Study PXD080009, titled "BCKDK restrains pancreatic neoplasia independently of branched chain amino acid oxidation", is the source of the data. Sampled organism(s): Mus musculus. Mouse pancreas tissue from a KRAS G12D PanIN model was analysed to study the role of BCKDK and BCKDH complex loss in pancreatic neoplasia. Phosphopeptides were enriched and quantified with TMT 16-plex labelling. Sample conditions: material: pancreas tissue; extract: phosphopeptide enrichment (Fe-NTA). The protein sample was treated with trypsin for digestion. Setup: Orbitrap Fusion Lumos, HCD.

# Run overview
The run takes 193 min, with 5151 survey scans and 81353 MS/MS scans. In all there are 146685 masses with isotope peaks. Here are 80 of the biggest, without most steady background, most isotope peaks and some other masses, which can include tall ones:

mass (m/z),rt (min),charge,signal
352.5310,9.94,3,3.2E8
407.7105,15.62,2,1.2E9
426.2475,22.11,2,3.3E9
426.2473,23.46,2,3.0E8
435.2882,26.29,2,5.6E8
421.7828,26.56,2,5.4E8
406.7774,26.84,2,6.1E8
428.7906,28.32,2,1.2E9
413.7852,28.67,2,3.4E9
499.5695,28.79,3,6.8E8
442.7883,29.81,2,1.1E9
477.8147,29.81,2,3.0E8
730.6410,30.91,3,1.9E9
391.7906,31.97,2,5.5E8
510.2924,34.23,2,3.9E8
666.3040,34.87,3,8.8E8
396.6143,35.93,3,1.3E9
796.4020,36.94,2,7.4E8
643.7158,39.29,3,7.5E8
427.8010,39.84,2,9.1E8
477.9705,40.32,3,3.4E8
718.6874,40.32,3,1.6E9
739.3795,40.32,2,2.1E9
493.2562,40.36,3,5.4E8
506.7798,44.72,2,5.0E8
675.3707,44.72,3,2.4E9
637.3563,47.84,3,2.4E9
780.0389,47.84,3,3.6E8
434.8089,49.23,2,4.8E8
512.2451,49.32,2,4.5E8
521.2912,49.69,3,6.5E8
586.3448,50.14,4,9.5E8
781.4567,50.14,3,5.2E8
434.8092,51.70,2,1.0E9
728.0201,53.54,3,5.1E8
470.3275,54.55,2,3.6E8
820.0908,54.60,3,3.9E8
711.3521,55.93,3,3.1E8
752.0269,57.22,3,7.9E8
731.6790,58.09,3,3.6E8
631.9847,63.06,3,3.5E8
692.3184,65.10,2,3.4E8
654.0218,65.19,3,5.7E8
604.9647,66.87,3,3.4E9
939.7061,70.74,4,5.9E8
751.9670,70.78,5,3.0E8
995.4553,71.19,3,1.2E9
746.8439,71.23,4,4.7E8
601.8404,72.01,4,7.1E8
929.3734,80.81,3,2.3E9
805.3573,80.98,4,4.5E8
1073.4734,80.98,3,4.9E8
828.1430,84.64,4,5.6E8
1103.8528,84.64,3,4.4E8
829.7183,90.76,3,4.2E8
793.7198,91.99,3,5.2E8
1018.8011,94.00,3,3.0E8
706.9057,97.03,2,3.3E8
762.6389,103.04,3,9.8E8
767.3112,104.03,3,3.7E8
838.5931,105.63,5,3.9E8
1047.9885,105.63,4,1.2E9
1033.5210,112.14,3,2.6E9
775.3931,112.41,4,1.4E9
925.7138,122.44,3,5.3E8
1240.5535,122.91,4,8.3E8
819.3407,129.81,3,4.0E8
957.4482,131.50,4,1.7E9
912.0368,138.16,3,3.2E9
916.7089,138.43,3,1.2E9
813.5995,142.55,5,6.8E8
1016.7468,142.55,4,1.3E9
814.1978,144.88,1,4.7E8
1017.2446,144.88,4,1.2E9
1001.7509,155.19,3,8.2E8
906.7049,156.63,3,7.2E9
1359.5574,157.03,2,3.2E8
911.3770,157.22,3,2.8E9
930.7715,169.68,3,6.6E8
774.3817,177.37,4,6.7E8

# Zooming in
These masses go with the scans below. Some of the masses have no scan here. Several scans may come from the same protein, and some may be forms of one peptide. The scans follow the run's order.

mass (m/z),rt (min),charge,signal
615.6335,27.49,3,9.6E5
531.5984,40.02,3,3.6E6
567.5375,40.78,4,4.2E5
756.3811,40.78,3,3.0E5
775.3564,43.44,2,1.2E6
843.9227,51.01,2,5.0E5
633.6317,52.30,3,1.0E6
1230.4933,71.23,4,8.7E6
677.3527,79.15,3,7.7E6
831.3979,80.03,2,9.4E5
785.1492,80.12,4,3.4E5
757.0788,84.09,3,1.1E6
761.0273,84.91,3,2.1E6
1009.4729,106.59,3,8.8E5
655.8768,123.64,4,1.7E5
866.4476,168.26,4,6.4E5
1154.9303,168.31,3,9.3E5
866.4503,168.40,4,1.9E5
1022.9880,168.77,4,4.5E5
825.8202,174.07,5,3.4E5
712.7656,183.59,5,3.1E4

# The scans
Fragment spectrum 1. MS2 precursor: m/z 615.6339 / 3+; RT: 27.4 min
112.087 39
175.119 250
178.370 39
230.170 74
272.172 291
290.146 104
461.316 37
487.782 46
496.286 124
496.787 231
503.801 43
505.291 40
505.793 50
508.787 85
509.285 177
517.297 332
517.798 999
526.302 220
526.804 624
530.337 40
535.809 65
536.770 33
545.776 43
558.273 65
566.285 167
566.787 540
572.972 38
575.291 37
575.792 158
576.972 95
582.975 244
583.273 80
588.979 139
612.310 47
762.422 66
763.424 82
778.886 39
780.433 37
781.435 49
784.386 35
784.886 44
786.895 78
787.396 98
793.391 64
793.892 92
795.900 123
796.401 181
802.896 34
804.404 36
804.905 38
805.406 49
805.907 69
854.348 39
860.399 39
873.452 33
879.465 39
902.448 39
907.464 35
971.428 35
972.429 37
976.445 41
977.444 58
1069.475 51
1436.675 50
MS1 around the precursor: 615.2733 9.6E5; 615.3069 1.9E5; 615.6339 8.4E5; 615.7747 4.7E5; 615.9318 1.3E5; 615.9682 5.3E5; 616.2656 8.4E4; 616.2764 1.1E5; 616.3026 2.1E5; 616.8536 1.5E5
Identified fragments: y1 at 175.119; y2 at 290.146; y8 at 854.348; b3(2+) at 496.286; b10-H3PO4(2+) at 786.895; p-H3PO4(3+) at 582.975; immonium R-NH3 at 112.087; b10-H3PO4(2+) isotope at 787.396
Sequence: [+304.2071]-K[+304.2071]SS[+79.9663]SSSSSEDR
Match confidence: 45%
Lower-ranked matches: [+304.2071]-K[+304.2071]S[+79.9663]SSSSSSEDR, 20%; [+304.2071]-K[+304.2071]SSSSS[+79.9663]SSEDR, 5%
Positional isomers that this scan does not fully resolve.
Source protein: Serine/threonine-protein kinase B-raf (Braf, P28028), if the peptide is right

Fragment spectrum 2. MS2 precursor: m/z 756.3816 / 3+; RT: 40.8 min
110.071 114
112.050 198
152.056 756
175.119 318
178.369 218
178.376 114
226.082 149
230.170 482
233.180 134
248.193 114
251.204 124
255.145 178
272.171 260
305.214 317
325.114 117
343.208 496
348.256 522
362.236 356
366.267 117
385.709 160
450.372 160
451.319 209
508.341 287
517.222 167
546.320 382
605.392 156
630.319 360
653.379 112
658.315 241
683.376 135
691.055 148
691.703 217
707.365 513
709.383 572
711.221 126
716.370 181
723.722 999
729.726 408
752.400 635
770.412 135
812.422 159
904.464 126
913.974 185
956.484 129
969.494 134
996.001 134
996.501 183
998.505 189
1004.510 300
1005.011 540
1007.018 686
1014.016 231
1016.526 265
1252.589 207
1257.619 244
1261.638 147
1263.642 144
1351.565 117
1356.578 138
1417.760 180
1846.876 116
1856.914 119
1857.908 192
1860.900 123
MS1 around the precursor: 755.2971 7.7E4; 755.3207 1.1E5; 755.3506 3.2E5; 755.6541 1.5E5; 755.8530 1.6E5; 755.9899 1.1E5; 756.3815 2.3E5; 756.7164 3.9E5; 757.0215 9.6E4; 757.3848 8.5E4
Identified fragments: y1 at 175.119; y2 at 272.171; y3 at 343.208; y6 at 630.319; y10 at 1417.760; y10(2+) at 709.383; b1 at 362.236; b3 at 546.320; b4 at 683.376; y2-NH3 at 255.145; y12-H3PO4(2+) at 812.422; y14-H3PO4(2+) at 904.464; b5-H3PO4 at 752.400; b12-H3PO4(2+) at 913.974; p-H3PO4(3+) at 723.722; immonium H at 110.071; whole tag at 305.214
Sequence: [+304.2071]-GPSHS[+79.9663]PEK[+304.2071]ESAEAPR
Match confidence: 99%
Source protein: Cardiac-enriched FHL2-interacting protein (CEFIP, D3Z1D3)

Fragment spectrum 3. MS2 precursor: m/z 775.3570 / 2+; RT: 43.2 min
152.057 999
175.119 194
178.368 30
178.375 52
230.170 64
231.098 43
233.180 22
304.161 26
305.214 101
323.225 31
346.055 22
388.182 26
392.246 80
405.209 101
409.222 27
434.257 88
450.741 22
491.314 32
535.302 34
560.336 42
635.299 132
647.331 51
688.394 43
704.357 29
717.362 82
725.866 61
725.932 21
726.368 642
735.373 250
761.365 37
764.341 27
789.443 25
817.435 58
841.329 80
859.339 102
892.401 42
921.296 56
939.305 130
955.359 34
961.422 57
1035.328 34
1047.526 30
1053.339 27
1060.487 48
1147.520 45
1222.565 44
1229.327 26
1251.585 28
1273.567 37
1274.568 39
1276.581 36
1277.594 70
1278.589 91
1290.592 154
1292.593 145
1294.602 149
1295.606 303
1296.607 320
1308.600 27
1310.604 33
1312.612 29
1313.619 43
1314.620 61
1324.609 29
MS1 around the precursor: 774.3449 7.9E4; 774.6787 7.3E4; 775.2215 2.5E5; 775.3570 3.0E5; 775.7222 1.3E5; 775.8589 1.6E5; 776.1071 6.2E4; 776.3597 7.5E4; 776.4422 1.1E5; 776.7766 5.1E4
Identified fragments: y1 at 175.119; y2 at 304.161; y3 at 405.209; y5 at 635.299; y6 at 764.341; y7 at 892.401; b1 at 392.246; b2 at 491.314; y3-NH3 at 388.182; y8-H3PO4 at 961.422; y9-H3PO4 at 1060.487; b3-H3PO4 at 560.336; b4-H3PO4 at 688.394; b5-H3PO4 at 817.435; b7-H3PO4 at 1047.526; p-H3PO4(2+) at 726.368; whole tag at 305.214
Sequence: [+304.2071]-SVS[+79.9663]QETETER
Match confidence: 99%
Source protein: Cardiac-enriched FHL2-interacting protein (CEFIP, D3Z1D3)

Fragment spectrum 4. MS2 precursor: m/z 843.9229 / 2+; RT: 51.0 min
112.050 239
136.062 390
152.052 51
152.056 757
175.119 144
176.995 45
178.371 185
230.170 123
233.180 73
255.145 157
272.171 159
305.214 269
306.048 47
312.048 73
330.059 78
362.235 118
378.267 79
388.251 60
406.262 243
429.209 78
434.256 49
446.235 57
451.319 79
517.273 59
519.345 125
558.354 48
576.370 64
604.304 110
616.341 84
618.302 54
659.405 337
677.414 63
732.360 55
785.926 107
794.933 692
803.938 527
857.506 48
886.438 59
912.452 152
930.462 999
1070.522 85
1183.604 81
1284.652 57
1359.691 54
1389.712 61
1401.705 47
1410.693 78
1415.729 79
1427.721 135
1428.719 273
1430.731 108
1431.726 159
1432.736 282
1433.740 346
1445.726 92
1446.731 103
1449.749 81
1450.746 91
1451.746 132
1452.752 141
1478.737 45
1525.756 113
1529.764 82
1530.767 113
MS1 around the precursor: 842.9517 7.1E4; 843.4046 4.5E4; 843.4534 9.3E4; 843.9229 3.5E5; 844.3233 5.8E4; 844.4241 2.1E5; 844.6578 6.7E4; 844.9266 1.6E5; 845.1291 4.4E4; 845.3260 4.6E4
Identified fragments: y1 at 175.119; y2 at 272.171; y5 at 517.273; y6 at 604.304; y7 at 732.360; y9 at 930.462; b1 at 406.262; b2 at 519.345; b3 at 576.370; y2-NH3 at 255.145; y9-H2O at 912.452; y11-H3PO4 at 1070.522; y12-H3PO4 at 1183.604; b3-H2O at 558.354; b4-H3PO4 at 659.405; b6-H3PO4 at 857.506; a1 at 378.267; p-H3PO4(2+) at 794.933; whole tag at 305.214
Sequence: [+304.2071]-TLGT[+79.9663]PTQSGSTPR
Match confidence: 90%
Lower-ranked matches: [+304.2071]-TLGTPT[+79.9663]QSGSTPR, 10%
Positional isomers that this scan does not fully resolve.
Source protein: Nucleoporin NUP35 (Nup35, Q8R4R6)

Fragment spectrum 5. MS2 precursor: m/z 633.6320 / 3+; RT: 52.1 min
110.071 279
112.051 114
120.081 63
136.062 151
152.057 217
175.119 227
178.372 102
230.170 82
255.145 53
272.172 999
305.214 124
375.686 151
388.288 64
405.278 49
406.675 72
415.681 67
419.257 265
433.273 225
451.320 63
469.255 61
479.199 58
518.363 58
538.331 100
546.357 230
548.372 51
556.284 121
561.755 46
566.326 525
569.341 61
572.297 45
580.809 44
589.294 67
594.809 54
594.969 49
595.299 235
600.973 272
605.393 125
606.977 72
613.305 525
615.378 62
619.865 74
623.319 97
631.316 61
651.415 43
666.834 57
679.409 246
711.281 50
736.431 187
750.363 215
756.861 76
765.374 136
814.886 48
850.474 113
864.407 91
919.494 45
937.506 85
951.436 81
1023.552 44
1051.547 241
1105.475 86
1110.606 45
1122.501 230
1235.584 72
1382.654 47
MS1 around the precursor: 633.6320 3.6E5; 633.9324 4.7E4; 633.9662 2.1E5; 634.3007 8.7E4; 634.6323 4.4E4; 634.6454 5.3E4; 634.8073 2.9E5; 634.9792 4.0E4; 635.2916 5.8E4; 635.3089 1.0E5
Identified fragments: y1 at 175.119; y2 at 272.172; y6 at 711.281; b1 at 419.257; b2 at 566.326; b3 at 679.409; b4 at 736.431; b5 at 850.474; b6 at 937.506; b7 at 1051.547; b8(2+) at 594.809; b9(2+) at 623.319; b10(2+) at 666.834; y2-NH3 at 255.145; y4-H3PO4 at 469.255; y5-H3PO4 at 556.284; y6-H3PO4 at 613.305; y7-H3PO4 at 750.363; y7-H3PO4(2+) at 375.686; y8-H3PO4 at 864.407; y9-H3PO4 at 951.436; y11-H3PO4 at 1122.501; y11-H3PO4(2+) at 561.755; y12-H3PO4 at 1235.584; y13-H3PO4 at 1382.654; b6-H2O at 919.494; b12-H3PO4(2+) at 765.374; a2 at 538.331; a3 at 651.415; a7 at 1023.552; p-H3PO4(3+) at 600.973; immonium H at 110.071; immonium F at 120.081; whole tag at 305.214
Sequence: [+304.2071]-NFIGNSNHGSQS[+79.9663]PR
Match confidence: 99%
Source protein: Histone-lysine N-methyltransferase MECOM (Mecom, P14404)

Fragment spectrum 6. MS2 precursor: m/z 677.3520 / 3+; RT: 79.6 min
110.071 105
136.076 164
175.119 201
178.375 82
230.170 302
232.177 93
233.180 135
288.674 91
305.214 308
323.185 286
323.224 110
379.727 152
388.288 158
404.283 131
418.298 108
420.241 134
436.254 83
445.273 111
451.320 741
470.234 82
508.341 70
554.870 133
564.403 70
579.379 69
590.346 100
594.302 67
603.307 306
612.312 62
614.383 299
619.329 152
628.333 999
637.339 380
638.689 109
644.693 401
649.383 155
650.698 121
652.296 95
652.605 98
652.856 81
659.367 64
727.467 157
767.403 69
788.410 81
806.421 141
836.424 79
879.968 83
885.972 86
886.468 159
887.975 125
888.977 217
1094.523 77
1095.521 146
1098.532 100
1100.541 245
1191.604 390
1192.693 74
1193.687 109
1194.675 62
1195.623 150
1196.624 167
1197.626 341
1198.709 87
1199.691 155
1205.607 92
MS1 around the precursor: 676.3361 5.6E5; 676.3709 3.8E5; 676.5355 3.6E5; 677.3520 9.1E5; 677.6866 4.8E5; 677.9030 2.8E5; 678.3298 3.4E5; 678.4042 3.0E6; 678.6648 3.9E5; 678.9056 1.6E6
Identified fragments: y1 at 451.320; y2 at 614.383; y3 at 727.467; b2(2+) at 288.674; b9(2+) at 652.296; b3-H3PO4(2+) at 323.185; b4-H3PO4(2+) at 379.727; b5-H2O(2+) at 470.234; b9-H3PO4 at 1205.607; b9-H3PO4(2+) at 603.307; p-H3PO4(3+) at 644.693; immonium Y at 136.076; whole tag at 305.214
Sequence: [+304.2071]-RDS[+79.9663]LTGSSDLYK[+304.2071]
Match confidence: 95%
Source protein: Pumilio homolog 1 (Pum1, Q80U78)

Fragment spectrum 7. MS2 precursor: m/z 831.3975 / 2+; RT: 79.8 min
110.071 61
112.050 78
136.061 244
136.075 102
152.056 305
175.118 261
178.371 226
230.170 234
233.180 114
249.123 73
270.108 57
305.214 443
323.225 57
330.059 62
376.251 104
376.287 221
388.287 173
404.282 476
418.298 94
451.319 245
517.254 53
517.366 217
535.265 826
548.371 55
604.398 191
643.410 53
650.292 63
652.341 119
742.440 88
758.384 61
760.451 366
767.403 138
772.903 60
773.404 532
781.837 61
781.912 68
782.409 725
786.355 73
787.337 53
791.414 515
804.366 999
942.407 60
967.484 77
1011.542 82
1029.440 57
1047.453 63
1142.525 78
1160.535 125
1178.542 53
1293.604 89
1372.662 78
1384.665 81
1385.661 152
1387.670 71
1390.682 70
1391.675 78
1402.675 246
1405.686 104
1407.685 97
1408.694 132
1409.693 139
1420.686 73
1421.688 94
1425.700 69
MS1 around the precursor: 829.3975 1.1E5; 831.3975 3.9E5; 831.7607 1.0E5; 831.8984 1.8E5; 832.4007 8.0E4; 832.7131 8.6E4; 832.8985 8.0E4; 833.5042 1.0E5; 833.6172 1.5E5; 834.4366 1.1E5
Identified fragments: y1 at 175.118; y4 at 535.265; y5 at 650.292; y7 at 804.366; b1 at 404.282; b2 at 517.366; b3 at 604.398; y4-H2O at 517.254; y7-H2O at 786.355; y7-NH3 at 787.337; y10-H3PO4 at 1047.453; y11-H3PO4 at 1160.535; b5-H3PO4 at 760.451; a1 at 376.287; p-H3PO4(2+) at 782.409; internal PGD at 270.108; whole tag at 305.214
Sequence: [+304.2071]-VLSSS[+79.9663]PGDSC[+57.0215]LR
Match confidence: 90%
Lower-ranked matches: [+304.2071]-VLSS[+79.9663]SPGDSC[+57.0215]LR, 10%
Positional isomers that this scan does not fully resolve.
Source protein: Pumilio homolog 1 (Pum1, Q80U78)

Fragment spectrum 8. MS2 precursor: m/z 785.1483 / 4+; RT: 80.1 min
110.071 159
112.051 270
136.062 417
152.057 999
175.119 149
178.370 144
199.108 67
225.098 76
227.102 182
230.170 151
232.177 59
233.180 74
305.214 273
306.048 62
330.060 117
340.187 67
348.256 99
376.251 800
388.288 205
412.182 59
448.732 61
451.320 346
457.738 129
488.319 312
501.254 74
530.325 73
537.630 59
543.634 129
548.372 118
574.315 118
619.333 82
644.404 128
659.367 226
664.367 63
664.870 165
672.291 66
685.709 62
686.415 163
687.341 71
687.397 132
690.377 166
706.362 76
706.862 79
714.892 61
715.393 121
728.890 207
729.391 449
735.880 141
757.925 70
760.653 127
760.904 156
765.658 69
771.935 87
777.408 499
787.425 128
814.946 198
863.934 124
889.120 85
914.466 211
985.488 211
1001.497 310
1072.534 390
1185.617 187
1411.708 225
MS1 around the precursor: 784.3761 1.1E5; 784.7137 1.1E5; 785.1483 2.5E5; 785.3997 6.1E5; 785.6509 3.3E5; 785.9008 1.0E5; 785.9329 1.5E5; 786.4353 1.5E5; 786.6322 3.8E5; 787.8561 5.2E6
Identified fragments: y1 at 175.119; y4 at 488.319; y6 at 690.377; y7 at 777.408; y8 at 914.466; y8(2+) at 457.738; y9 at 1001.497; y9(2+) at 501.254; y10 at 1072.534; y11 at 1185.617; y13 at 1411.708; y13(2+) at 706.362; y16(3+) at 685.709; b1 at 376.251; b3 at 530.325; b4 at 659.367; b5 at 787.425; b10(2+) at 863.934; y8-H2O(2+) at 448.732; b7-H3PO4 at 985.488; b9-H3PO4(2+) at 757.925; b10-H3PO4(2+) at 814.946; a1 at 348.256; p-H3PO4(4+) at 760.653; internal PE-CO at 199.108; internal SH at 225.098; internal PE at 227.102; internal PEI at 340.187; internal PGEQ at 412.182; internal PK[+304.2071]N at 644.404; immonium H at 110.071; whole tag at 305.214; y13(2+) isotope at 706.862; p-H3PO4(4+) isotope at 760.904
Sequence: [+304.2071]-APGEQES[+79.9663]PK[+304.2071]NPEIASHSSDSLLR
Match confidence: 99%
Source protein: Cardiac-enriched FHL2-interacting protein (CEFIP, D3Z1D3)

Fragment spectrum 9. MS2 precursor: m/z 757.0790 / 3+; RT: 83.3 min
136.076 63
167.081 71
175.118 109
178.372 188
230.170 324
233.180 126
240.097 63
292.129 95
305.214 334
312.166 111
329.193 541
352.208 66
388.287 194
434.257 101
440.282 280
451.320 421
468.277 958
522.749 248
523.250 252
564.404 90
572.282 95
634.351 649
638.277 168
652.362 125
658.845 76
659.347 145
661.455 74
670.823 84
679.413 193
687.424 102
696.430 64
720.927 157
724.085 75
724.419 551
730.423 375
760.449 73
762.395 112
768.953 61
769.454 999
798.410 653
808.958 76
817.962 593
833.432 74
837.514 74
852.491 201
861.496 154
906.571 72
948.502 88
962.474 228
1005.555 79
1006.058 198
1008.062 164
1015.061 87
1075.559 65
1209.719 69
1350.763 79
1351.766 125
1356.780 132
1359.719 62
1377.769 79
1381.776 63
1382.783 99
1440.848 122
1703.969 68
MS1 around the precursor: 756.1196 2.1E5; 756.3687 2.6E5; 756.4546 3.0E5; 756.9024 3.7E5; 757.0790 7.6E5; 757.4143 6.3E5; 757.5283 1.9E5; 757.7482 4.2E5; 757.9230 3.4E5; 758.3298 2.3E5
Identified fragments: y1 at 175.118; y3 at 329.193; y8 at 798.410; y11 at 1440.848; y11(2+) at 720.927; y12(2+) at 769.454; b1 at 468.277; y3-NH3 at 312.166; y12-H2O(2+) at 760.449; y14-H3PO4 at 1703.969; y14-H3PO4(2+) at 852.491; b3-H3PO4 at 634.351; b7-H3PO4(2+) at 687.424; a1 at 440.282; p-H3PO4(3+) at 724.419; immonium Y at 136.076; whole tag at 305.214
Sequence: [+304.2071]-YPS[+79.9663]PPLK[+304.2071]PATAEPGR
Match confidence: 90%
Source protein: Cardiac-enriched FHL2-interacting protein (CEFIP, D3Z1D3)

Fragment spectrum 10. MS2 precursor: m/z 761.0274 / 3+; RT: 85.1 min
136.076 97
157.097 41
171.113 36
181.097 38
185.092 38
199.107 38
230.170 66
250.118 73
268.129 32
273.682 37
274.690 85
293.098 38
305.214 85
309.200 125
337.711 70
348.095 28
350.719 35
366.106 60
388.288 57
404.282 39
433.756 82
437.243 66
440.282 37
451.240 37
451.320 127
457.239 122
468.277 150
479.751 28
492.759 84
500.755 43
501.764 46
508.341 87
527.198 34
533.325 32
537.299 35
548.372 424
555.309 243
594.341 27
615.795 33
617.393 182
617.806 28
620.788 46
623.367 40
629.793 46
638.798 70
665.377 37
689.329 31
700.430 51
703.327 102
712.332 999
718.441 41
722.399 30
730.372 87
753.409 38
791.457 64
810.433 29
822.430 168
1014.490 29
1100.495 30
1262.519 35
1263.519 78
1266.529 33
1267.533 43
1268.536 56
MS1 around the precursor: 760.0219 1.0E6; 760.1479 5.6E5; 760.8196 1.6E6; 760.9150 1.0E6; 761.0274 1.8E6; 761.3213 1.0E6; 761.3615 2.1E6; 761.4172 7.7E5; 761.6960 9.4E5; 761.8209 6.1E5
Identified fragments: y1 at 451.320; y2 at 548.372; y2(2+) at 274.690; y5(2+) at 457.239; y6(2+) at 500.755; b1 at 468.277; b2 at 555.309; b4 at 753.409; y3-H3PO4 at 617.393; y3-H3PO4(2+) at 309.200; y4-H3PO4 at 718.441; b2-H2O at 537.299; b5-H3PO4 at 822.430; b7-H2O at 1100.495; a1 at 440.282; internal PTS[+79.9663]-H2O at 348.095; internal PTS[+79.9663] at 366.106; immonium Y at 136.076; whole tag at 305.214
Sequence: [+304.2071]-YSPTS[+79.9663]PTYSPTS[+79.9663]PK[+304.2071]
Match confidence: 90%
Source protein: DNA-directed RNA polymerase II subunit RPB1 (Polr2a, P08775)

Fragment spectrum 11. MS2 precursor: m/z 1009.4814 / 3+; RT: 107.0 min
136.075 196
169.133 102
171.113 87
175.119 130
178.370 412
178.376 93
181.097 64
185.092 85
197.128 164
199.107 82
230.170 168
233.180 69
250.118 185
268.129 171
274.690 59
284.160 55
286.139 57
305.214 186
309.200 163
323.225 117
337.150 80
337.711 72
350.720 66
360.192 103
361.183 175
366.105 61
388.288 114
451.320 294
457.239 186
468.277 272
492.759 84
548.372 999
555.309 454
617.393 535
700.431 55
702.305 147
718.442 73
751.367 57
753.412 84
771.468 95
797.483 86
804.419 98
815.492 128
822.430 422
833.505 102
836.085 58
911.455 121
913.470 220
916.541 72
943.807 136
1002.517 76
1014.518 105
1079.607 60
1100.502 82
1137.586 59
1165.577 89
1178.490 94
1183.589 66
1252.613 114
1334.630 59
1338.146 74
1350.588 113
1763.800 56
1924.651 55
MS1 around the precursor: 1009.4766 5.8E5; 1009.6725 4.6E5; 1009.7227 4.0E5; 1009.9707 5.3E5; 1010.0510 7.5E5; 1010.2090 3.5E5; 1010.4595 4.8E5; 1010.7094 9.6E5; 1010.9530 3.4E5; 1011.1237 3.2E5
Identified fragments: y1 at 451.320; y2 at 548.372; y2(2+) at 274.690; y5 at 913.470; y5(2+) at 457.239; y6 at 1014.518; b1 at 468.277; b2 at 555.309; b4 at 753.412; y3-H3PO4 at 617.393; y3-H3PO4(2+) at 309.200; y4-H3PO4 at 718.442; y5-H3PO4 at 815.492; y6-H3PO4 at 916.541; y7-H3PO4 at 1079.607; b5-H3PO4 at 822.430; b7-H2O at 1100.502; b8-H3PO4 at 1183.589; b9-H2O at 1350.588; internal PV-CO at 169.133; internal PT-CO at 171.113; internal PT-H2O at 181.097; internal SP at 185.092; internal PV at 197.128; internal PT at 199.107; internal SPT-H2O at 268.129; internal SPV at 284.160; internal SPT at 286.139; internal PVY at 360.192; internal PTS[+79.9663] at 366.105; immonium Y at 136.075; whole tag at 305.214
Sequence: [+304.2071]-YSPTS[+79.9663]PTYSPTSPVYTPTS[+79.9663]PK[+304.2071]
Match confidence: 95%
Source protein: DNA-directed RNA polymerase II subunit RPB1 (Polr2a, P08775)

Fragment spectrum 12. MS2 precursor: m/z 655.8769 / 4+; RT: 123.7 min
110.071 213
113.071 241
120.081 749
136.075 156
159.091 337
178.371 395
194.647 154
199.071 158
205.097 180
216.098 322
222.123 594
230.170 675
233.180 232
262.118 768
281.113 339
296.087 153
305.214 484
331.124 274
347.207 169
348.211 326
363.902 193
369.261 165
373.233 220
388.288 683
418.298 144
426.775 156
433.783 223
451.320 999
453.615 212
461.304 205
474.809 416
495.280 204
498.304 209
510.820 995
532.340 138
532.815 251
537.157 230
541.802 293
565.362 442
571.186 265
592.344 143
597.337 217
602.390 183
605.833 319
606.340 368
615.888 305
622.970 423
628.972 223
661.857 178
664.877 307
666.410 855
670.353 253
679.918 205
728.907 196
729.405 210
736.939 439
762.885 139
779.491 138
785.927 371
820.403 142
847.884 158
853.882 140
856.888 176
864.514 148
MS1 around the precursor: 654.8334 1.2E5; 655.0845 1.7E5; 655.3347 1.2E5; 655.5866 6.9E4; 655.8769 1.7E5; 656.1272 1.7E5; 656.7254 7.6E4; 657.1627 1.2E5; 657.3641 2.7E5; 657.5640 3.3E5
Identified fragments: y1 at 451.320; y2 at 565.362; y3 at 666.410; y4 at 779.491; b2(2+) at 426.775; b6(2+) at 664.877; b7(2+) at 728.907; b8(2+) at 785.927; b4-H3PO4(2+) at 510.820; b6-H3PO4(2+) at 615.888; b7-H3PO4(2+) at 679.918; b8-H3PO4(2+) at 736.939; whole tag at 305.214; b7(2+) isotope at 729.405
Sequence: [+304.2071]-DK[+304.2071]VS[+79.9663]PLQNLASITNK[+304.2071]
Match confidence: 99%
Source protein: Histone-lysine N-methyltransferase MECOM (Mecom, P14404)

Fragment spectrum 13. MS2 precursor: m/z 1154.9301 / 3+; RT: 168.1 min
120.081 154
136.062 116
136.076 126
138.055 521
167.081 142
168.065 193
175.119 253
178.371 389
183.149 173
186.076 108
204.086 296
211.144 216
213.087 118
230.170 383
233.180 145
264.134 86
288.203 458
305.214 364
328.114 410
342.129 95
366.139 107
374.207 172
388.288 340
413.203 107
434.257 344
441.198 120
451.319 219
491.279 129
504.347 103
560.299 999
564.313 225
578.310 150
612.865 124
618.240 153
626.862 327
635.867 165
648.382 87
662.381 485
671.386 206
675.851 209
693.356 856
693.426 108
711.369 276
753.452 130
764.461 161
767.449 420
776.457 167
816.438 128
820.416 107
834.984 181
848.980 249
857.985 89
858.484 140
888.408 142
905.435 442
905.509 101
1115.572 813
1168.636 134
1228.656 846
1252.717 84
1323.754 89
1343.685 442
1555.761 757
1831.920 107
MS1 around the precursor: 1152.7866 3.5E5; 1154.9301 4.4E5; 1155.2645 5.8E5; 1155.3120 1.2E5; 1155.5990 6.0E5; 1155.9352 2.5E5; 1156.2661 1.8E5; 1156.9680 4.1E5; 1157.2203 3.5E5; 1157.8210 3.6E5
Identified fragments: y1 at 175.119; y2 at 288.203; y4 at 564.313; y5 at 693.356; y7 at 905.435; y9 at 1115.572; y10 at 1228.656; y11 at 1343.685; y13 at 1555.761; y15 at 1831.920; b1 at 434.257; b2 at 491.279; b6(2+) at 675.851; b7(2+) at 711.369; b9(2+) at 816.438; y7-NH3 at 888.408; b3-H3PO4 at 560.299; b5-H3PO4 at 820.416; b6-H3PO4 at 1252.717; b6-H3PO4(2+) at 626.862; b7-H3PO4 at 1323.754; b7-H3PO4(2+) at 662.381; b9-H3PO4(2+) at 767.449; b10-H3PO4(2+) at 848.980; internal PI-CO at 183.149; internal PI at 211.144; internal PD at 213.087; internal PDD at 328.114; internal PDE at 342.129; internal PIY at 374.207; internal IPDD at 441.198; internal K[+304.2071]A at 504.347; internal PDEFE at 618.240; internal PYK[+304.2071] at 693.426; internal PYK[+304.2071]A at 764.461; immonium F at 120.081; immonium Y at 136.076; whole tag at 305.214
Sequence: [+304.2071]-EGS[+79.9663]PYK[+304.2071]APIYIPDDIPIPDEFELR
Match confidence: 99%
Source protein: Histone-lysine N-methyltransferase MECOM (Mecom, P14404)

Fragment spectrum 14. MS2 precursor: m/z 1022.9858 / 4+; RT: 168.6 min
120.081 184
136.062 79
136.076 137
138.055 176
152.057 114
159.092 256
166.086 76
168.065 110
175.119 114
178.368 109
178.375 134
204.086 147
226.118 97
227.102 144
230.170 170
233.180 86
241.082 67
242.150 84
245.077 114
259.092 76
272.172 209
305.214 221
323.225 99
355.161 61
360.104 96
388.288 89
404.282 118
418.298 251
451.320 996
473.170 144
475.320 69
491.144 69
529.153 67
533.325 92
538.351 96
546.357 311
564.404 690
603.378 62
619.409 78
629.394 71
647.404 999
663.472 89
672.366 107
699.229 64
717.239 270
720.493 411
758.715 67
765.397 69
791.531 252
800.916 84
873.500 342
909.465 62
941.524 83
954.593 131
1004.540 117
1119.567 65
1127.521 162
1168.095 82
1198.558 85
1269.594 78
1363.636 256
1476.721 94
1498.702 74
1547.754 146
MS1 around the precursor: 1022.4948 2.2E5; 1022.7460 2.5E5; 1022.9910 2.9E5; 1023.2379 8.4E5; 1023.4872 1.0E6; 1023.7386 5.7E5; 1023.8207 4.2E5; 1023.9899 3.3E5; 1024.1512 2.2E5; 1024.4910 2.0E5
Identified fragments: y1 at 451.320; y2 at 564.404; y3 at 663.472; y4 at 720.493; y5 at 791.531; y6 at 954.593; b1 at 418.298; b2 at 475.320; b3 at 546.357; b4 at 647.404; b6 at 873.500; b7 at 1004.540; b8 at 1119.567; b10 at 1363.636; b11 at 1476.721; b12 at 1547.754; b4-H2O at 629.394; a4 at 619.409; internal PE at 227.102; internal LQ at 242.150; internal DE at 245.077; internal DED at 360.104; internal PEMD at 473.170; internal MDED at 491.144; internal PEMDED at 717.239; immonium Y at 136.076; immonium W at 159.092; whole tag at 305.214
Sequence: [+304.2071]-LGATPEMDEDLAWDS[+79.9663]DNDSSSSSVLQYAGVLK[+304.2071]
Match confidence: 20%
Lower-ranked matches: [+304.2071]-LGATPEMDEDLAWDSDNDS[+79.9663]SSSSVLQYAGVLK[+304.2071], 15%; [+304.2071]-LGATPEMDEDLAWDSDNDSS[+79.9663]SSSVLQYAGVLK[+304.2071], 15%; [+304.2071]-LGATPEMDEDLAWDSDNDSSS[+79.9663]SSVLQYAGVLK[+304.2071], 15%
Positional isomers that this scan does not fully resolve.
Source protein: Uncharacterized protein C19orf47 homolog (Q8R3Y5), if the peptide is right

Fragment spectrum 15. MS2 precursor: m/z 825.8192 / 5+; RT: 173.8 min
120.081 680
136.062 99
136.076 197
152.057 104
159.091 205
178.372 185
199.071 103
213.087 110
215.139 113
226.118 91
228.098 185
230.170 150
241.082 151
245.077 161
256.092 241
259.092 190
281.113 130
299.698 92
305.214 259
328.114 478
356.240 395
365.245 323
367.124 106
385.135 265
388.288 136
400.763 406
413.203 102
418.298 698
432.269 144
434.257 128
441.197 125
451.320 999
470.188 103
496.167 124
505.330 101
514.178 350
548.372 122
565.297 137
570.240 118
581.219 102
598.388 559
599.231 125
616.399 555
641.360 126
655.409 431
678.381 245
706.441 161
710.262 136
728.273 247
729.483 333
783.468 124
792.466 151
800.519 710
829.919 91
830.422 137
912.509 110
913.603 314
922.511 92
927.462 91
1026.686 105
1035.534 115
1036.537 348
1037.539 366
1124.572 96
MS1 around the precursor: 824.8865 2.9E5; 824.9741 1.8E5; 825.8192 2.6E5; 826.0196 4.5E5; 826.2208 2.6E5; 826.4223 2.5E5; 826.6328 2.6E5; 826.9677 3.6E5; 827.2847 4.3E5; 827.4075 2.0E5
Identified fragments: y1 at 451.320; y2 at 598.388; y2(2+) at 299.698; y3 at 655.409; y4 at 783.468; y5 at 912.509; y12(2+) at 927.462; y16(2+) at 1124.572; b1 at 418.298; b3 at 616.399; b4 at 729.483; b5 at 800.519; b6 at 913.603; b7 at 1026.686; internal PD at 213.087; internal TI at 215.139; internal PQ at 226.118; internal EE-H2O at 241.082; internal ED at 245.077; internal EE at 259.092; internal PDD at 328.114; internal LPDD at 441.197; internal PDDLE at 570.240; immonium F at 120.081; immonium Y at 136.076; immonium W at 159.091; whole tag at 305.214
Sequence: [+304.2071]-IPTIALLPDDLEDS[+79.9663]PPSLPQHTYWEEQGFK[+304.2071]
Match confidence: 85%
Source protein: Cardiac-enriched FHL2-interacting protein (CEFIP, D3Z1D3)

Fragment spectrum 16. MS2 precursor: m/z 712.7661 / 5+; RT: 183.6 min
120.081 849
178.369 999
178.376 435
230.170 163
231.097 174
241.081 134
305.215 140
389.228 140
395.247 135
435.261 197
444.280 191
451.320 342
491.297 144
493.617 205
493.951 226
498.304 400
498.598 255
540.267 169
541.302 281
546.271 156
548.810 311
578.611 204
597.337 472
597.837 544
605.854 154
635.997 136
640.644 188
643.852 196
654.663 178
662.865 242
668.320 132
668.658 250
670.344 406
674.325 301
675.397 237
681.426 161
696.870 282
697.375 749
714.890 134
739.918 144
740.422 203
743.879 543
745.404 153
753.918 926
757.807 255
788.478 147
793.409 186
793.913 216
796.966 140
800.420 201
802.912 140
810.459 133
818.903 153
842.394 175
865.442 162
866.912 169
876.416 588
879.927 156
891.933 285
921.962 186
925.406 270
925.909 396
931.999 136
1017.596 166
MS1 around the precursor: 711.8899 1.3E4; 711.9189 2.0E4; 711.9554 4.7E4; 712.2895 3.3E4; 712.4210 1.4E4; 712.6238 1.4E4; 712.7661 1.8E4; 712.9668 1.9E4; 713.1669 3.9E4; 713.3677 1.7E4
Identified fragments: y1 at 451.320; y4(2+) at 435.261; y6(2+) at 541.302; y8(2+) at 670.344; y9(2+) at 743.879; y10(2+) at 800.420; y12(2+) at 921.962; b3(2+) at 491.297; b4(2+) at 548.810; b6(2+) at 662.865; b8(2+) at 802.912; b7-H3PO4(2+) at 697.375; b8-H3PO4(2+) at 753.918; b9-H3PO4(2+) at 810.459; b11-H3PO4(2+) at 931.999; immonium F at 120.081; whole tag at 305.215
Sequence: [+304.2071]-K[+304.2071]EDDLDS[+79.9663]LINEIFEEPDFDRK[+304.2071]
Match confidence: 99%
Source protein: Cilia- and flagella-associated protein 418 (Cfap418, Q3UJP5)

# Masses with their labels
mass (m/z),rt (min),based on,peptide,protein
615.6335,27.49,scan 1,[+304.2071]-K[+304.2071]SS[+79.9663]SSSSSEDR (only a guess),"Braf, if the peptide is right"
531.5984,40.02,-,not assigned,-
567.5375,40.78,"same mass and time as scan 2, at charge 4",[+304.2071]-GPSHS[+79.9663]PEK[+304.2071]ESAEAPR,CEFIP
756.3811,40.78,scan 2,[+304.2071]-GPSHS[+79.9663]PEK[+304.2071]ESAEAPR,CEFIP
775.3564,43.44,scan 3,[+304.2071]-SVS[+79.9663]QETETER,CEFIP
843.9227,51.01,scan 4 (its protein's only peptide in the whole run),[+304.2071]-TLGT[+79.9663]PTQSGSTPR (site uncertain),Nup35 (rests on one peptide)
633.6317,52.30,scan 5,[+304.2071]-NFIGNSNHGSQS[+79.9663]PR,Mecom
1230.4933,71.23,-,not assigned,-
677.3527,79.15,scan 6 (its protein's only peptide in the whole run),[+304.2071]-RDS[+79.9663]LTGSSDLYK[+304.2071],Pum1 (rests on one peptide)
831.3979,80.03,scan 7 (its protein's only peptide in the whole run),[+304.2071]-VLSSS[+79.9663]PGDSC[+57.0215]LR (site uncertain),Pum1 (rests on one peptide)
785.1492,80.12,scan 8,[+304.2071]-APGEQES[+79.9663]PK[+304.2071]NPEIASHSSDSLLR,CEFIP
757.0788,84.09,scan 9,[+304.2071]-YPS[+79.9663]PPLK[+304.2071]PATAEPGR,CEFIP
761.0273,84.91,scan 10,[+304.2071]-YSPTS[+79.9663]PTYSPTS[+79.9663]PK[+304.2071],Polr2a
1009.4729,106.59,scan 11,[+304.2071]-YSPTS[+79.9663]PTYSPTSPVYTPTS[+79.9663]PK[+304.2071],Polr2a
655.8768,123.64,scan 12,[+304.2071]-DK[+304.2071]VS[+79.9663]PLQNLASITNK[+304.2071],Mecom
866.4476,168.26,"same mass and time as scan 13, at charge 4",[+304.2071]-EGS[+79.9663]PYK[+304.2071]APIYIPDDIPIPDEFELR,Mecom
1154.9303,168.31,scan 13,[+304.2071]-EGS[+79.9663]PYK[+304.2071]APIYIPDDIPIPDEFELR,Mecom
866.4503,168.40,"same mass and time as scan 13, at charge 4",[+304.2071]-EGS[+79.9663]PYK[+304.2071]APIYIPDDIPIPDEFELR,Mecom
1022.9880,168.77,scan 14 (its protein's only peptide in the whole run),[+304.2071]-LGATPEMDEDLAWDS[+79.9663]DNDSSSSSVLQYAGVLK[+304.2071] (only a guess),"Uncharacterized protein C19orf47 homolog (Q8R3Y5), if the peptide is right (rests on one peptide)"
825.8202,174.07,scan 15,[+304.2071]-IPTIALLPDDLEDS[+79.9663]PPSLPQHTYWEEQGFK[+304.2071],CEFIP
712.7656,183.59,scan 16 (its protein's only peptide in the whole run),[+304.2071]-K[+304.2071]EDDLDS[+79.9663]LINEIFEEPDFDRK[+304.2071],Cfap418 (rests on one peptide)

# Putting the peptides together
- Scans 2, 3, 8, 9 and 15: 5 peptides of Cardiac-enriched FHL2-interacting protein (CEFIP, D3Z1D3). These scans cover residues 215-237, 250-264, 675-684, 997-1026 and 1380-1394 of its 1412 residues.
- Scans 5, 12 and 13: 3 peptides of Histone-lysine N-methyltransferase MECOM (Mecom, P14404). These scans cover residues 62-85, 623-637 and 1030-1043 of its 1232 residues.
- Scans 6 and 7: 2 peptides of Pumilio homolog 1 (Pum1, Q80U78). These scans cover residues 225-236 and 708-719 of its 1189 residues.
- Scans 10 and 11: 2 peptides of DNA-directed RNA polymerase II subunit RPB1 (Polr2a, P08775). These scans cover residues 1888-1922 of its 1970 residues.